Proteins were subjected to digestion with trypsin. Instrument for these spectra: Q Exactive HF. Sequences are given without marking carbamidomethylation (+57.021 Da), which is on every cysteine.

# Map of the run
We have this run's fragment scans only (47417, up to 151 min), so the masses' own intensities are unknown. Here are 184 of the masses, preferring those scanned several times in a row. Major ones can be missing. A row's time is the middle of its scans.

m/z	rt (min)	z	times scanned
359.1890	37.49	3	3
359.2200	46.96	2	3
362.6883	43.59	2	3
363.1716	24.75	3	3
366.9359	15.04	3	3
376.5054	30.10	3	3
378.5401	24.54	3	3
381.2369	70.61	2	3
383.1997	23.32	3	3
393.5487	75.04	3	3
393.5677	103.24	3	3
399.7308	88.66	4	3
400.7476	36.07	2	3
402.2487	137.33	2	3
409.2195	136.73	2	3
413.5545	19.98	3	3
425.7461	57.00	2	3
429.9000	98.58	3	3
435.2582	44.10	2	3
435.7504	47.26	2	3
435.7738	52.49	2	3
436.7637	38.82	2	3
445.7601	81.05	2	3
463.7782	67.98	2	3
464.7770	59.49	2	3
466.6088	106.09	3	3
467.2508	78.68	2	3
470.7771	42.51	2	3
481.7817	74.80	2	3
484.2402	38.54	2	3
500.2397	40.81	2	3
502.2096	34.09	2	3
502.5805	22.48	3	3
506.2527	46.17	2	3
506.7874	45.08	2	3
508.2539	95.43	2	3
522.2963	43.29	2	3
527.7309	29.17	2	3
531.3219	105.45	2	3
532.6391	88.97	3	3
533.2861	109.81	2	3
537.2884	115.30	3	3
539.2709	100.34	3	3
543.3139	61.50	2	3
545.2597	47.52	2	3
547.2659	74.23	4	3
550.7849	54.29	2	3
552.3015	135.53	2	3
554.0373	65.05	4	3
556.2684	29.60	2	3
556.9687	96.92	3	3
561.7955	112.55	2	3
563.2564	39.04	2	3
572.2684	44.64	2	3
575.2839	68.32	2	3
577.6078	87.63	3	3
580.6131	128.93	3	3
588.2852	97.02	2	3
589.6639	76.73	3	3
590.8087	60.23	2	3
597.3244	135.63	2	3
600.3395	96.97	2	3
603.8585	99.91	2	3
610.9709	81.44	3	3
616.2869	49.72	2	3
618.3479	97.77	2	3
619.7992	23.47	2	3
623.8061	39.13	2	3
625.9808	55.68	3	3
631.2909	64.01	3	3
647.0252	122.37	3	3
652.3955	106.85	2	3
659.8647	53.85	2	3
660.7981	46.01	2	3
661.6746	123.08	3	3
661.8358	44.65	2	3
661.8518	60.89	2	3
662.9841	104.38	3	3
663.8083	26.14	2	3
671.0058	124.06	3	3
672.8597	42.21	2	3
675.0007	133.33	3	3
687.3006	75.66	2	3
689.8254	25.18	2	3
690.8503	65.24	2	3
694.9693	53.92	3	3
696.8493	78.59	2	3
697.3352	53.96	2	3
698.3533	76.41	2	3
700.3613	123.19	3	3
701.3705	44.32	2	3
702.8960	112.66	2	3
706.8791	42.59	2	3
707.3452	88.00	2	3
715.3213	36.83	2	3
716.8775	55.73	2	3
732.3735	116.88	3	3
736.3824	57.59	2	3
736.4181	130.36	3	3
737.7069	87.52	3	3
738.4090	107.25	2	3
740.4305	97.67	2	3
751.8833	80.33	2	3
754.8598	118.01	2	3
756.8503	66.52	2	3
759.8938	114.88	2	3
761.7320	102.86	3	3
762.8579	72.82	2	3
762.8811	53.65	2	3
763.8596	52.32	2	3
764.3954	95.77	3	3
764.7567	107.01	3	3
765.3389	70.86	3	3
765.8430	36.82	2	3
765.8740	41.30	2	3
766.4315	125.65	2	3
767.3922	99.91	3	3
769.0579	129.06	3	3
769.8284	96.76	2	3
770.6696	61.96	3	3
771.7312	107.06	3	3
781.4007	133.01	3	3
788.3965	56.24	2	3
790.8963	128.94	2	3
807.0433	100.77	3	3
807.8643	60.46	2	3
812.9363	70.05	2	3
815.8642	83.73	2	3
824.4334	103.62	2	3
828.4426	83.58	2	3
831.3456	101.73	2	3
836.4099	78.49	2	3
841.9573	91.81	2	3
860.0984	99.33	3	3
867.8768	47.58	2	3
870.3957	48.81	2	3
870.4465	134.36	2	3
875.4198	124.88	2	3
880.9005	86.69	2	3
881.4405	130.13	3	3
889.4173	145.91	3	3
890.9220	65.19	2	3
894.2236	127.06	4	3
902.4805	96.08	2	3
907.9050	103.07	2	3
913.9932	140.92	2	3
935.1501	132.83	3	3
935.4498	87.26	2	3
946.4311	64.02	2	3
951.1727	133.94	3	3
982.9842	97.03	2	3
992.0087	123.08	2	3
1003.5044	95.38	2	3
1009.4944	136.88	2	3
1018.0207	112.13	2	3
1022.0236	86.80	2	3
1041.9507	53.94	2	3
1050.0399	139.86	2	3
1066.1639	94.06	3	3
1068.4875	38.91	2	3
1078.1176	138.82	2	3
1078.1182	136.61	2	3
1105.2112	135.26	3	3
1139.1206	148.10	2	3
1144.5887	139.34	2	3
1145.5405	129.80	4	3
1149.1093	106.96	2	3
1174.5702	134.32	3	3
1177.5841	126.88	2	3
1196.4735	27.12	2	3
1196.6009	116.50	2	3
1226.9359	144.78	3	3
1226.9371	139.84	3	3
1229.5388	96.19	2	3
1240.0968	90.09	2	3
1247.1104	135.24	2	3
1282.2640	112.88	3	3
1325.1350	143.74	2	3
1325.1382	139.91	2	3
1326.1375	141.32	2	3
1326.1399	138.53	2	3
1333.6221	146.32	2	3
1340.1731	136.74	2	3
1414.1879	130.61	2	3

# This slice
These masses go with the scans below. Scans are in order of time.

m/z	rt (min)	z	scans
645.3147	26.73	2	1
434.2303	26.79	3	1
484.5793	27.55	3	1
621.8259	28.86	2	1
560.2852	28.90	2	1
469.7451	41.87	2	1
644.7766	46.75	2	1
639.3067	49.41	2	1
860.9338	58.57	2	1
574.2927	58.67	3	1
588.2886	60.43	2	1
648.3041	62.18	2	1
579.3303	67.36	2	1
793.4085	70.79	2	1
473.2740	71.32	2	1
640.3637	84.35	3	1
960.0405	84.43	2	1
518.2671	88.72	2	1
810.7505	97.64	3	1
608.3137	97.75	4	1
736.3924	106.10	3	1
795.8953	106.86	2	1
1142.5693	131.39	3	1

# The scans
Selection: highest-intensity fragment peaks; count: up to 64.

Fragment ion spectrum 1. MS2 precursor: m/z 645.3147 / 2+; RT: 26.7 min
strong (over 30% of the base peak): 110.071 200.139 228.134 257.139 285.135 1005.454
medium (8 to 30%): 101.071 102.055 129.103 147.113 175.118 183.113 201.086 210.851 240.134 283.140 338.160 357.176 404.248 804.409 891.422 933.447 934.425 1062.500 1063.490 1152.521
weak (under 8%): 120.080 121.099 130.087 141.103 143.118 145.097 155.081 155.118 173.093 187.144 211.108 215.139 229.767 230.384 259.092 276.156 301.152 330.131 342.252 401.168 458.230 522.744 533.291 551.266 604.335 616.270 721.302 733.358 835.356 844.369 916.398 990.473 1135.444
Call: NLEEAEAEKEK
Confidence: 0.99
Marked peaks:
102.06 E immonium
129.10 y1-H2O
130.09 y1-NH3
147.11 y1
200.14 a2
211.11 b2-NH3
228.13 b2
276.16 y2
330.13 int(EEA)
357.18 b3
401.17 int(EAEA)
404.25 y3
458.23 y8-H2O++
522.74 y9-H2O++
533.29 y4
604.34 y5
804.41 y7
933.45 y8
1062.50 y9

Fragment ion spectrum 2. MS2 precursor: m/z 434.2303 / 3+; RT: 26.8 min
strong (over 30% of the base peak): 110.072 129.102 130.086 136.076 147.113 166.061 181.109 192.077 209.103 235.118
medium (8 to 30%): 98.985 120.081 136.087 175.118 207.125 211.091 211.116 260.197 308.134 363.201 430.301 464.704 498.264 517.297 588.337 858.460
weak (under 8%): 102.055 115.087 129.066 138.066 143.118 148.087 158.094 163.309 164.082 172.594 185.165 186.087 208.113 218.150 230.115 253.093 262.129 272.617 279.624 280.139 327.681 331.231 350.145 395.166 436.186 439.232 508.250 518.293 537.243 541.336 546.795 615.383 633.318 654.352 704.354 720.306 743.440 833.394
Call: AHPHDGAGQGLIK
Confidence: 0.99
Marked peaks:
110.07 H immonium
129.07 int(GA)
129.10 y1-H2O
130.09 y1-NH3
147.11 y1
158.09 int(GQ-CO)
181.11 a2
186.09 int(GQ)
207.13 int(HP-CO)
209.10 b2
235.12 int(HP)
253.09 int(HD)
260.20 y2
279.62 b5++
308.13 b6++
350.15 int(PHD)
430.30 y4
436.19 b9++
464.70 b10++
498.26 y10++
541.34 y5-NH3
546.80 y11++
615.38 y6
743.44 y8
858.46 y9

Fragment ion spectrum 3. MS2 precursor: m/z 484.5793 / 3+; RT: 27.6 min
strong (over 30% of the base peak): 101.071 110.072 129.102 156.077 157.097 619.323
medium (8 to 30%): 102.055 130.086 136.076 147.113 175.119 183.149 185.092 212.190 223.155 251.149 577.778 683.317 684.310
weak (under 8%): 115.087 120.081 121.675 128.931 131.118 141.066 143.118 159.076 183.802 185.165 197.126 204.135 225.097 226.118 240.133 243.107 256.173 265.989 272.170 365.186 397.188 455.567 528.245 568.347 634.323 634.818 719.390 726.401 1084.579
Call: not identified

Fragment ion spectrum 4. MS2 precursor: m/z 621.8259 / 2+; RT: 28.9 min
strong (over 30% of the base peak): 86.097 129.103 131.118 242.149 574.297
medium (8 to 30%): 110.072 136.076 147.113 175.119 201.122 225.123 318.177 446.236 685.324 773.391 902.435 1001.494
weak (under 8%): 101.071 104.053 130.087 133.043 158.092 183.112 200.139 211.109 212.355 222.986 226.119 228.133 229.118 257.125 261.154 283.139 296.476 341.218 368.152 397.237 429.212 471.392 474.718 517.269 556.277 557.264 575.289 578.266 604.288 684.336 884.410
Call: LQVEAQGAGAGNK
Confidence: 0.99
Marked peaks:
86.10 L/I immonium
101.07 Q immonium
129.10 y1-H2O
130.09 y1-NH3
147.11 y1
200.14 int(QV-CO)
201.12 int(VE-CO)
211.11 int(VE-H2O)
225.12 b2-NH3
228.13 int(QV)
229.12 int(VE)
242.15 b2
257.13 int(AQG)
261.15 y2
318.18 y3
341.22 b3
429.21 y5-NH3
446.24 y5
517.27 y6
556.28 y12-H2O++
557.26 y7-NH3
574.30 y7
685.32 y8-NH3
773.39 y9
884.41 y10-H2O
902.44 y10
1001.49 y11

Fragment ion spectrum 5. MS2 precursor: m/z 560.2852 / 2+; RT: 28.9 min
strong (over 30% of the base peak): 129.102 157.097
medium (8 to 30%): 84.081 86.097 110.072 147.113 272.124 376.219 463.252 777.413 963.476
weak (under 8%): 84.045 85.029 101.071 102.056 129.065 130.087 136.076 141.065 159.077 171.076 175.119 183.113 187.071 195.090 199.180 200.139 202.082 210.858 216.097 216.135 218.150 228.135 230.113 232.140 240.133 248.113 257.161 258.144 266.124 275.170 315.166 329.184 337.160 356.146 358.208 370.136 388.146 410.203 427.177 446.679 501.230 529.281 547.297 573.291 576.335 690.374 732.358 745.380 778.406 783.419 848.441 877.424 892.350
Call: GVDASNLSTQK
Confidence: 0.99
Marked peaks:
84.05 Q-NH3 immonium
84.08 K-NH3 immonium
86.10 L/I immonium
101.07 Q immonium
129.10 a2
130.09 y1-NH3
141.07 int(AS-H2O)
147.11 y1
157.10 b2
159.08 int(AS)
187.07 int(DA)
200.14 int(NL-CO)
202.08 int(SN)
228.14 int(NL)
230.11 int(TQ)
257.16 y2-H2O
258.14 y2-NH3
272.12 b3
275.17 y2
315.17 int(SNL)
358.21 y3-H2O
376.22 y3
388.15 int(DASN)
463.25 y4
576.34 y5
690.37 y6
777.41 y7
848.44 y8
963.48 y9

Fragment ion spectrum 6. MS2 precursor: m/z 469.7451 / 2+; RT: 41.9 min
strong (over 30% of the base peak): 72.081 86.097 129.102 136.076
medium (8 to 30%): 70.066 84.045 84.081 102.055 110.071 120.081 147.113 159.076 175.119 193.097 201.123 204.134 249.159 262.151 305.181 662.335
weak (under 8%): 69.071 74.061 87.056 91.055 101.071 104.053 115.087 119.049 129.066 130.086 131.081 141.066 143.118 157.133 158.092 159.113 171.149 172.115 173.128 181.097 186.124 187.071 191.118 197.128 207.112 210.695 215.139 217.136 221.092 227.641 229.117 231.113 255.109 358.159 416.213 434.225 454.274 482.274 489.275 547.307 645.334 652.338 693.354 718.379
Call: YIDIETGK
Confidence: 0.95
Marked peaks:
74.06 T immonium
84.05 E-H2O immonium
84.08 K-NH3 immonium
86.10 L/I immonium
102.06 E immonium
129.10 y1-H2O
130.09 y1-NH3
131.08 int(TG-CO)
136.08 Y immonium
141.07 int(TG-H2O)
147.11 y1
159.08 int(TG)
186.12 y2-H2O
201.12 int(ID-CO)
204.13 y2
229.12 int(ID)
249.16 a2
305.18 y3
358.16 int(DIE)
416.21 y4-H2O
434.23 y4
547.31 y5
662.34 y6

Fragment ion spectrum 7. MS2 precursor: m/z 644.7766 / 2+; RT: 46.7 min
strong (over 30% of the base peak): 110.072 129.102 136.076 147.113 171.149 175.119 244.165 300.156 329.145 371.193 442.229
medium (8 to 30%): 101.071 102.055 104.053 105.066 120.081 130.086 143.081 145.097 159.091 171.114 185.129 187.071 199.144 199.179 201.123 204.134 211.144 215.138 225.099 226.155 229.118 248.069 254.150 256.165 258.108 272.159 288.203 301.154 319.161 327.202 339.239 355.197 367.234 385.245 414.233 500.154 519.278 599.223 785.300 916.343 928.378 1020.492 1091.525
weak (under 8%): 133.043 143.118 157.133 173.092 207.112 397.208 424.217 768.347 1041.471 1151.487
Call: HSCDVWMEPK
Confidence: 0.99
Marked peaks:
102.06 E immonium
104.05 M immonium
110.07 H immonium
129.10 y1-H2O
130.09 y1-NH3
133.04 C(cam) immonium
147.11 y1
159.09 W immonium
225.10 b2
226.16 y2-H2O
244.17 y2
355.20 y3-H2O
500.15 b4
599.22 b5
785.30 b6
916.34 b7
1151.49 y9

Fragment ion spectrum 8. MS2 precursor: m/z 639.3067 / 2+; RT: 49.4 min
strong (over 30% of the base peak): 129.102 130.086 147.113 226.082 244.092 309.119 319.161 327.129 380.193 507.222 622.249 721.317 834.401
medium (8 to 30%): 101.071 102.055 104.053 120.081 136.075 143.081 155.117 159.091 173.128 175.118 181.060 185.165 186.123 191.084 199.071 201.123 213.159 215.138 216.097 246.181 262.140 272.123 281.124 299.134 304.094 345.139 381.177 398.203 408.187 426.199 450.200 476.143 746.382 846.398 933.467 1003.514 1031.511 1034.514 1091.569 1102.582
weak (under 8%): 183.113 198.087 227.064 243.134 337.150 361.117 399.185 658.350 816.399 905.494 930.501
Call: ENTVIVDGMGDK
Confidence: 0.99
Marked peaks:
102.06 a1
104.05 M immonium
129.10 y1-H2O
130.09 y1-NH3
147.11 y1
173.13 int(TV-CO)
183.11 int(TV-H2O)
185.17 int(VI-CO)
201.12 int(TV)
213.16 int(VI)
216.10 a2
226.08 b2-H2O
227.06 b2-NH3
244.09 b2
262.14 y2
272.12 int(VDG)
304.09 int(DGM)
319.16 y3
327.13 b3-H2O
345.14 b3
361.12 int(DGMG)
426.20 b4-H2O
450.20 y4
507.22 y5
622.25 y6
721.32 y7
834.40 y8
933.47 y9
1034.51 y10

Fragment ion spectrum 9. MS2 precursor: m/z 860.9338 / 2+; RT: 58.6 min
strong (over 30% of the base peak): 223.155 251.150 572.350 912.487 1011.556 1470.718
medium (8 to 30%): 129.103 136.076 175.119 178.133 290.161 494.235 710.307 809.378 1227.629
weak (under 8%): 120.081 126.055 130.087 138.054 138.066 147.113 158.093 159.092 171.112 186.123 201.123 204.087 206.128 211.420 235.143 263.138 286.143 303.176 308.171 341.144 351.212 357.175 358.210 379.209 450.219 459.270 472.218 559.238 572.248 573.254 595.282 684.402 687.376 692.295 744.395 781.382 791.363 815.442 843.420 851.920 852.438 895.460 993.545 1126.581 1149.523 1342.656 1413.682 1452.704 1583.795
Call: HIGADTDVPAGDIGVGGR(me)
Confidence: 0.30
Other candidates: HLGADTDVPAGDIGVGGR(me) [0.15]
Marked peaks, assuming the first:
171.11 int(IG)
223.16 a2
251.15 b2
290.16 b3-H2O
303.18 y3
308.17 b3
341.14 int(PAGD)
351.21 a4
357.18 int(IGAD)
379.21 b4
459.27 y5
494.24 b5
572.35 y6
595.28 b6
687.38 y7
692.30 b7-H2O
710.31 b7
744.40 y8
781.38 a8
791.36 b8-H2O
809.38 b8
815.44 y9
851.92 precursor-H2O++
895.46 y10-NH3
912.49 y10
993.55 y11-H2O
1011.56 y11
1126.58 y12
1149.52 b12
1227.63 y13
1342.66 y14
1413.68 y15
1452.70 y16-H2O
1470.72 y16
1583.80 y17

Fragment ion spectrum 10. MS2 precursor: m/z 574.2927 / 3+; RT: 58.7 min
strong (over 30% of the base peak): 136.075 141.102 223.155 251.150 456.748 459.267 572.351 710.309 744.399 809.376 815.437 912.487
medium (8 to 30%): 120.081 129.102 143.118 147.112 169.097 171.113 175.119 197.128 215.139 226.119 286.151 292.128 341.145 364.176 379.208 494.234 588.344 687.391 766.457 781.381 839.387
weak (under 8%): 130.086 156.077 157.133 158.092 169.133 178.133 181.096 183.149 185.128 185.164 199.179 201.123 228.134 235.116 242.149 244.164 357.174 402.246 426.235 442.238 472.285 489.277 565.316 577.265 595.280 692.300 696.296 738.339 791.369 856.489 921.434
Call: HIGADTDVPAGDIGVGGR(me)
Confidence: 0.20
Other candidates: HLGADTDVPAGDIGVGGR(me) [0.10]
Marked peaks, assuming the first:
141.10 int(PA-CO)
143.12 int(IG-CO)
169.10 int(PA)
169.13 int(VP-CO)
171.11 int(IG)
197.13 int(VP)
223.16 a2
226.12 int(PAG)
242.15 int(IGA)
251.15 b2
286.15 y3-NH3
341.15 int(PAGD)
357.17 int(IGAD)
379.21 b4
402.25 y4
442.24 y5-NH3
456.75 y10++
459.27 y5
494.23 b5
572.35 y6
595.28 b6
692.30 b7-H2O
710.31 b7
744.40 y8
781.38 a8
791.37 b8-H2O
809.38 b8
815.44 y9
912.49 y10

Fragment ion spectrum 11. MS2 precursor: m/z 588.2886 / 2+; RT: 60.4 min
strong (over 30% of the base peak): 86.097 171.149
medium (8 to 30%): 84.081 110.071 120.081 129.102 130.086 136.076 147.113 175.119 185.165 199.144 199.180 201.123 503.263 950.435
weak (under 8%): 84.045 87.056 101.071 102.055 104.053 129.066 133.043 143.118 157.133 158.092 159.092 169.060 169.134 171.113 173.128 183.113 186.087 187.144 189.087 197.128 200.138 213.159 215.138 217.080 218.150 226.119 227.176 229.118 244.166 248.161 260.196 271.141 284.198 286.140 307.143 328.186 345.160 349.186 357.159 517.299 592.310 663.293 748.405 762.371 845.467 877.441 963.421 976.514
Call: IVNWCPVCK
Confidence: 0.75
Marked peaks:
84.08 K-NH3 immonium
86.10 L/I immonium
87.06 N immonium
129.10 y1-H2O
130.09 y1-NH3
133.04 C(cam) immonium
147.11 y1
159.09 W immonium
185.17 a2
213.16 b2
307.14 y2
357.16 int(CPV)
503.26 y4
663.29 y5
963.42 y7

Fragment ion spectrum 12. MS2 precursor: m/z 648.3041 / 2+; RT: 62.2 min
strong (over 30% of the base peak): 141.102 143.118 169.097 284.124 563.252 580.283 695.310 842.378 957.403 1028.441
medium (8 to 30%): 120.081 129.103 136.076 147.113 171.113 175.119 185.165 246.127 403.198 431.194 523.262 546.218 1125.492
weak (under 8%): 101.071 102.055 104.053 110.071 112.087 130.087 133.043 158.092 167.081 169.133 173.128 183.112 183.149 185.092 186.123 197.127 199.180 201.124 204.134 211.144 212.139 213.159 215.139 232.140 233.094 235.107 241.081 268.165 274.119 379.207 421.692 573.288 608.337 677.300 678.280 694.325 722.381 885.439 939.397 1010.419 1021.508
Call: AVPADFN(deam)GGSFGR
Confidence: 0.99
Marked peaks:
112.09 R-NH3 immonium
120.08 F immonium
141.10 int(PA-CO)
143.12 a2
158.09 y1-NH3
169.10 int(PA)
169.13 int(VP-CO)
171.11 b2
175.12 y1
197.13 int(VP)
232.14 y2
235.11 int(SF)
268.17 b3
284.12 int(PAD)
379.21 y3
421.69 y8++
431.19 int(PADF)
523.26 y5
546.22 int(PADFN(deam))
563.25 y11++
580.28 y6
677.30 y7-H2O
678.28 y7-NH3
695.31 y7
842.38 y8
939.40 y9-H2O
957.40 y9
1028.44 y10
1125.49 y11

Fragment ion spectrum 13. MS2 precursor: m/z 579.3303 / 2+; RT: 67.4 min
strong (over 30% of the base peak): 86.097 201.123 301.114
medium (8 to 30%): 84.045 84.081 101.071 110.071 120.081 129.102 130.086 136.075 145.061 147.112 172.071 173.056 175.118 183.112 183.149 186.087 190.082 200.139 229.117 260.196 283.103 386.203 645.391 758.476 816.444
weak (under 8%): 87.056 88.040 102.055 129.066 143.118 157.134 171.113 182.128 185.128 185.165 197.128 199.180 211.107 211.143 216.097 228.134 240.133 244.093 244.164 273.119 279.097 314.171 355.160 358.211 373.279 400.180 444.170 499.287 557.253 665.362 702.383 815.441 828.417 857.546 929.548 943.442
Call: DGQVIGTNILK
Confidence: 0.99
Marked peaks:
84.05 Q-NH3 immonium
84.08 K-NH3 immonium
86.10 L/I immonium
87.06 N immonium
88.04 a1
101.07 Q immonium
129.10 y1-H2O
130.09 y1-NH3
145.06 a2
147.11 y1
173.06 b2
260.20 y2
273.12 a3
283.10 b3-H2O
301.11 b3
373.28 y3
386.20 int(IGTN)
400.18 b4
645.39 y6
758.48 y7
857.55 y8

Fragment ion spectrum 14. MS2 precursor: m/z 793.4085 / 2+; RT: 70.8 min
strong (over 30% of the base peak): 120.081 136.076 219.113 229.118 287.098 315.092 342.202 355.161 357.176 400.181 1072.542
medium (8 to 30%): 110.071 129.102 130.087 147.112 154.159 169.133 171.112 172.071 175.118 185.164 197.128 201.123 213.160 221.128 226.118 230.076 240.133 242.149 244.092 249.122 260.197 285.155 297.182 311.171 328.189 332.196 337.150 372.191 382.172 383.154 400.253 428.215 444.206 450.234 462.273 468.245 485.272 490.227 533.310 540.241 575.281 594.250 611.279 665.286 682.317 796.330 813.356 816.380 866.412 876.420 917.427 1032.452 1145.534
Call: IDLVIDTPTQGNGDK
Confidence: 0.99
Marked peaks:
129.10 y1-H2O
130.09 y1-NH3
147.11 y1
201.12 a2
229.12 b2
342.20 b3
400.18 y8-NH3++
490.23 y5
816.38 y8
917.43 y9
1032.45 y10
1145.53 y11

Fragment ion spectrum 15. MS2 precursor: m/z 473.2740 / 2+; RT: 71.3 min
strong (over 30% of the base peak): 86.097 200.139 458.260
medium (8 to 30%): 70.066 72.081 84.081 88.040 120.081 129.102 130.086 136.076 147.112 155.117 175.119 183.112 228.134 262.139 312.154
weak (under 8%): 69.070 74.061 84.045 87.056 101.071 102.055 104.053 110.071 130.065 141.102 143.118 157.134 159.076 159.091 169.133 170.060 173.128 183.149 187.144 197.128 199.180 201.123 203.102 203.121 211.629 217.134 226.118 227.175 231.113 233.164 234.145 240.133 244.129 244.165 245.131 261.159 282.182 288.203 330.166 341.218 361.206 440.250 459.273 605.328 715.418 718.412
Call: SLEFKPPK
Confidence: 0.35
Marked peaks:
70.07 P immonium
84.05 E-H2O immonium
84.08 K-NH3 immonium
86.10 L/I immonium
102.06 E immonium
120.08 F immonium
129.10 y1-H2O
130.09 y1-NH3
147.11 y1
173.13 a2
183.11 b2-H2O
201.12 b2
244.17 y2
312.15 b3-H2O
330.17 b3
341.22 y3
605.33 b5

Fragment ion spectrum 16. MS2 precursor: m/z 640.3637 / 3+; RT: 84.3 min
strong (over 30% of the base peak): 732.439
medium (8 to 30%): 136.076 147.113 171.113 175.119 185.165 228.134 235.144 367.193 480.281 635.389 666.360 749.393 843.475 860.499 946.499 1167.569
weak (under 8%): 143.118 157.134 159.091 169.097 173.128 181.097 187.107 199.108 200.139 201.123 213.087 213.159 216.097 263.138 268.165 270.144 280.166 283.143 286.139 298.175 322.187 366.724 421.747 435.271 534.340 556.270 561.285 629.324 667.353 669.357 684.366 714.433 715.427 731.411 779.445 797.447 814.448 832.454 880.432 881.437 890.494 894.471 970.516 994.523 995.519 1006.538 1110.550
Call: YVKPATATNLQPTVLFR
Confidence: 0.99
Marked peaks:
136.08 Y immonium
169.10 int(PA)
171.11 int(PT-CO)
173.13 int(TV-CO)
175.12 y1
181.10 int(PT-H2O)
185.17 int(VL-CO)
199.11 int(PT)
200.14 int(NL-CO)
201.12 int(TV)
213.16 int(VL)
216.10 int(TN)
228.13 int(NL)
235.14 a2
263.14 b2
270.14 int(PAT)
280.17 b5++
298.18 int(PTV)
322.19 y2
366.72 y6++
421.75 y7-H2O++
435.27 y3
534.34 y4
556.27 int(PATATN)
635.39 y5
684.37 b13-H2O++
714.43 y6-H2O
731.41 b7
732.44 y6
814.45 b8-H2O
832.45 b8
843.48 y7-NH3
860.50 y7
946.50 b9

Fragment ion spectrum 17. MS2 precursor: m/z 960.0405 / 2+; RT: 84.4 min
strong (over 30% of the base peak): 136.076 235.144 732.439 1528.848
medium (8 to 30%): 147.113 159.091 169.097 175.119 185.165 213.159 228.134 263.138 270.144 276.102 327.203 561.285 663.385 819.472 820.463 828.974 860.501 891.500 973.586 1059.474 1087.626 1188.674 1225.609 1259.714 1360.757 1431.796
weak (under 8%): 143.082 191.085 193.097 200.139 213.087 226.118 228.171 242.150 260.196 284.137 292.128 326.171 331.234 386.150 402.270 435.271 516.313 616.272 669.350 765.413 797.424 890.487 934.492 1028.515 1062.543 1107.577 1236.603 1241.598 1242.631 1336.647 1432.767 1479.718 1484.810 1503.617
Same neutral mass as scan 16, in a different charge state and at about the same time. Shared peaks include scan 16's b2, y1, y3, y6 and y7.
Call: YVKPATATNLQPTVLFR
Confidence: 0.99
Marked peaks:
136.08 Y immonium
169.10 int(PA)
175.12 y1
185.17 int(VL-CO)
200.14 int(NL-CO)
213.16 int(VL)
226.12 int(QP)
228.13 int(NL)
228.17 int(VK)
235.14 a2
242.15 int(LQ)
263.14 b2
270.14 int(PAT)
435.27 y3
732.44 y6
820.46 y15-NH3++
828.97 y15++
860.50 y7
973.59 y8
1087.63 y9
1188.67 y10
1259.71 y11
1360.76 y12
1431.80 y13
1484.81 b14
1528.85 y14

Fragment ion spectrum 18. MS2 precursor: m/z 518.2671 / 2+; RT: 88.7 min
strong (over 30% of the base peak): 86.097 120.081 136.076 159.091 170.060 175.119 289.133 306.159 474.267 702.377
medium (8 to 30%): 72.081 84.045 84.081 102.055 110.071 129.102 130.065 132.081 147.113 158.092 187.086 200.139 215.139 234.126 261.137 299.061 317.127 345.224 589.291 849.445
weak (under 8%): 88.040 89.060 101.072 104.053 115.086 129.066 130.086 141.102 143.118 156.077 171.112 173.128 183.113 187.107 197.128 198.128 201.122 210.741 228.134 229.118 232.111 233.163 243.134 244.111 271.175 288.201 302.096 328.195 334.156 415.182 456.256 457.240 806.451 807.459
Call: WFLDEGLR
Confidence: 0.99
Marked peaks:
84.05 E-H2O immonium
86.10 L/I immonium
88.04 D immonium
102.06 E immonium
120.08 F immonium
143.12 int(GL-CO)
158.09 y1-NH3
159.09 W immonium
171.11 int(GL)
175.12 y1
201.12 int(LD-CO)
229.12 int(LD)
271.18 y2-NH3
288.20 y2
302.10 int(DEG)
306.16 a2
328.20 y3-NH3
334.16 b2
345.22 y3
415.18 int(LDEG)
456.26 y4-H2O
457.24 y4-NH3
474.27 y4
589.29 y5
702.38 y6
849.45 y7

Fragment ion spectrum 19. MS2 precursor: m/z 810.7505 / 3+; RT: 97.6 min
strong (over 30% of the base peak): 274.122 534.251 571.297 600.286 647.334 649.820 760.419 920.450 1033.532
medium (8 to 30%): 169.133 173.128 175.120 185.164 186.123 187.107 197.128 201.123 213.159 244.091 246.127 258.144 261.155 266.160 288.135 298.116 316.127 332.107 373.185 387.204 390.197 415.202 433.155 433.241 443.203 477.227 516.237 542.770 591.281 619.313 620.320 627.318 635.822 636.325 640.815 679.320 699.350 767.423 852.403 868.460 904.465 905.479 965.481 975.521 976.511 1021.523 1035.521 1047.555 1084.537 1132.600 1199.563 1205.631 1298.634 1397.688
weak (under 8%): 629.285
Call: SAFHKPVTTDDVVLCIIGSNEK
Confidence: 0.99
Marked peaks:
169.13 int(PV-CO)
173.13 int(VT-CO)
185.16 int(VL-CO)
197.13 int(PV)
201.12 int(VT)
213.16 int(VL)
244.09 int(NE)
246.13 int(LC-CO)
258.14 y2-H2O
266.16 int(HK)
274.12 int(LC)
288.14 b3-H2O
332.11 int(TDD)
387.20 int(LCI)
390.20 y3
433.16 int(TTDD)
443.20 b4
477.23 y4
516.24 y5-H2O
534.25 y5
542.77 b10++
571.30 b5
591.28 b11-H2O++
600.29 b11++
640.82 b12-H2O++
647.33 y6
649.82 b12++
699.35 b13++
760.42 y7
767.42 b7
868.46 b8
920.45 y8
1033.53 y9
1084.54 b10
1132.60 y10
1199.56 b11
1298.63 b12
1397.69 b13

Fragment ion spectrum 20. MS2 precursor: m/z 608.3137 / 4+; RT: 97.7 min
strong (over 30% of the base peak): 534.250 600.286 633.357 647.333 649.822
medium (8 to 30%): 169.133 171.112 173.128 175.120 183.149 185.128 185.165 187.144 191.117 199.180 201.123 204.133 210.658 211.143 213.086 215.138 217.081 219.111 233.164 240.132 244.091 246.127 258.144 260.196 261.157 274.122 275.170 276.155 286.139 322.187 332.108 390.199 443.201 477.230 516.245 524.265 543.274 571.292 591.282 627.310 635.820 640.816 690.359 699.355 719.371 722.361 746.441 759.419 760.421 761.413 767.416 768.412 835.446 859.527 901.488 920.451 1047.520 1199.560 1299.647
Same neutral mass as scan 19, at another charge and at about the same time. Shared peaks include scan 19's b12++, b13++, y3, y4, y5, y6, y7 and y8.
Call: SAFHKPVTTDDVVLCIIGSNEK
Confidence: 0.99
Marked peaks:
171.11 int(IG)
173.13 int(VT-CO)
191.12 int(AF-CO)
201.12 int(VT)
217.08 int(TD)
219.11 int(AF)
244.09 int(NE)
246.13 int(LC-CO)
258.14 y2-H2O
274.12 int(LC)
276.16 y2
332.11 int(TDD)
390.20 y3
443.20 b4
477.23 y4
516.25 y5-H2O
534.25 y5
571.29 b5
591.28 b11-H2O++
600.29 b11++
640.82 b12-H2O++
647.33 y6
649.82 b12++
690.36 b13-H2O++
699.36 b13++
722.36 y13-H2O++
760.42 y7
767.42 b7
920.45 y8
1199.56 b11

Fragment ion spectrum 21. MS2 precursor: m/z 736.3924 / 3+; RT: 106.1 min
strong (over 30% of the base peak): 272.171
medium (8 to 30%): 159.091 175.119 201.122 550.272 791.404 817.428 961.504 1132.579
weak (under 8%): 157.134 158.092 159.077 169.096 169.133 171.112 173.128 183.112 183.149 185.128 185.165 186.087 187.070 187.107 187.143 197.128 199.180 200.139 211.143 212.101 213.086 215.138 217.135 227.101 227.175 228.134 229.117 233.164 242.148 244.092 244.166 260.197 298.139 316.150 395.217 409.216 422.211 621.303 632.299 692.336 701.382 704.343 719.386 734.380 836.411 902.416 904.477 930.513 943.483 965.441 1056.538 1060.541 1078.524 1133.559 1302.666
Call: AAAAHQPGIISDIGIGTFVDPR selected as M+1
Confidence: 0.99
Marked peaks:
158.09 y1-NH3
159.08 int(GT)
171.11 int(GI)
173.13 int(IS-CO)
175.12 y1
183.11 int(IS-H2O)
199.18 int(II-CO)
201.12 int(IS)
213.09 int(DP)
227.18 int(II)
228.13 int(GIG)
229.12 int(DI)
272.17 y2
298.14 int(ISD-H2O)
316.15 int(ISD)
409.22 b9++
422.21 b5
550.27 b6
704.34 b8
734.38 y6
791.40 y7
817.43 b9
904.48 y8
930.51 b10
943.48 y9-H2O
961.50 y9
1132.58 b12
1302.67 b14

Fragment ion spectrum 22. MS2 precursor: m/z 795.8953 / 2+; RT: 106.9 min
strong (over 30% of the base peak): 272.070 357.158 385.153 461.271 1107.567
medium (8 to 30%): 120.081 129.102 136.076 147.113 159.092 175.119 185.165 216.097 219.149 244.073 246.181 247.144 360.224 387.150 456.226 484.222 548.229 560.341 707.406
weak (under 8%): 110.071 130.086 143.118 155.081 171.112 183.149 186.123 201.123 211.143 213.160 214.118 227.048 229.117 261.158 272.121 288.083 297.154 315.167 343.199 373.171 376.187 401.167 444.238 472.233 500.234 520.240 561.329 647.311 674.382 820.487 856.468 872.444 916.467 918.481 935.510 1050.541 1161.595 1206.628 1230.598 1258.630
Call: CQ(-nh3)LVGDDLFVTNVK
Confidence: 0.75
Marked peaks:
120.08 F immonium
129.10 y1-H2O
130.09 y1-NH3
147.11 y1
185.17 int(LV-CO)
186.12 int(NV-CO)
201.12 int(VT)
213.16 int(LV)
214.12 int(NV)
216.10 int(TN)
219.15 int(FV-CO)
229.12 int(DL)
244.07 a2
246.18 y2
247.14 int(FV)
261.16 int(LF)
272.07 b2
272.12 int(VGD)
288.08 int(GDD)
297.15 int(VTN-H2O)
315.17 int(VTN)
343.20 y3-NH3
357.16 a3
360.22 y3
376.19 int(DLF)
385.15 b3
387.15 int(VGDD)
401.17 int(GDDL)
444.24 y4-NH3
456.23 a4
461.27 y4
484.22 b4
560.34 y5
707.41 y6
820.49 y7
918.48 y8-NH3
935.51 y8
1050.54 y9
1107.57 y10
1206.63 y11

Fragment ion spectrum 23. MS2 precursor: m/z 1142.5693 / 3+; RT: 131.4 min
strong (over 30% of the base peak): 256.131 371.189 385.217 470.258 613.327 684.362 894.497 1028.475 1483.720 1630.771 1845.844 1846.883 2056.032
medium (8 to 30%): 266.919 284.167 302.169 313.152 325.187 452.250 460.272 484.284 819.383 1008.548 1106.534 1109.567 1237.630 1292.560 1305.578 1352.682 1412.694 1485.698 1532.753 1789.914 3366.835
Call: no peptide assigned

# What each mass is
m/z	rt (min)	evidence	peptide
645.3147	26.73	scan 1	NLEEAEAEKEK
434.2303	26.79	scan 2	AHPHDGAGQGLIK
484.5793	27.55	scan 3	unlabelled
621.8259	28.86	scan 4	LQVEAQGAGAGNK
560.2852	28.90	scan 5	GVDASNLSTQK
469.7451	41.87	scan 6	YIDIETGK
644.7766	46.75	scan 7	HSCDVWMEPK
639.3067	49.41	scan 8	ENTVIVDGMGDK
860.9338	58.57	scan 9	HIGADTDVPAGDIGVGGR(me) (only a guess)
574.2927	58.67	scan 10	HIGADTDVPAGDIGVGGR(me) (only a guess)
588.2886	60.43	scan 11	IVNWCPVCK (uncertain)
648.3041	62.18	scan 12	AVPADFN(deam)GGSFGR
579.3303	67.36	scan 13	DGQVIGTNILK
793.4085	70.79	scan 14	IDLVIDTPTQGNGDK
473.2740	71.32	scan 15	SLEFKPPK (only a guess)
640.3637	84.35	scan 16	YVKPATATNLQPTVLFR
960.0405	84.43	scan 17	YVKPATATNLQPTVLFR
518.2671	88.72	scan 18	WFLDEGLR
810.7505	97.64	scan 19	SAFHKPVTTDDVVLCIIGSNEK
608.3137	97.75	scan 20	SAFHKPVTTDDVVLCIIGSNEK
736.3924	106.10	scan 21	AAAAHQPGIISDIGIGTFVDPR selected as M+1
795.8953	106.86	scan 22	CQ(-nh3)LVGDDLFVTNVK (uncertain)
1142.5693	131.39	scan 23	unlabelled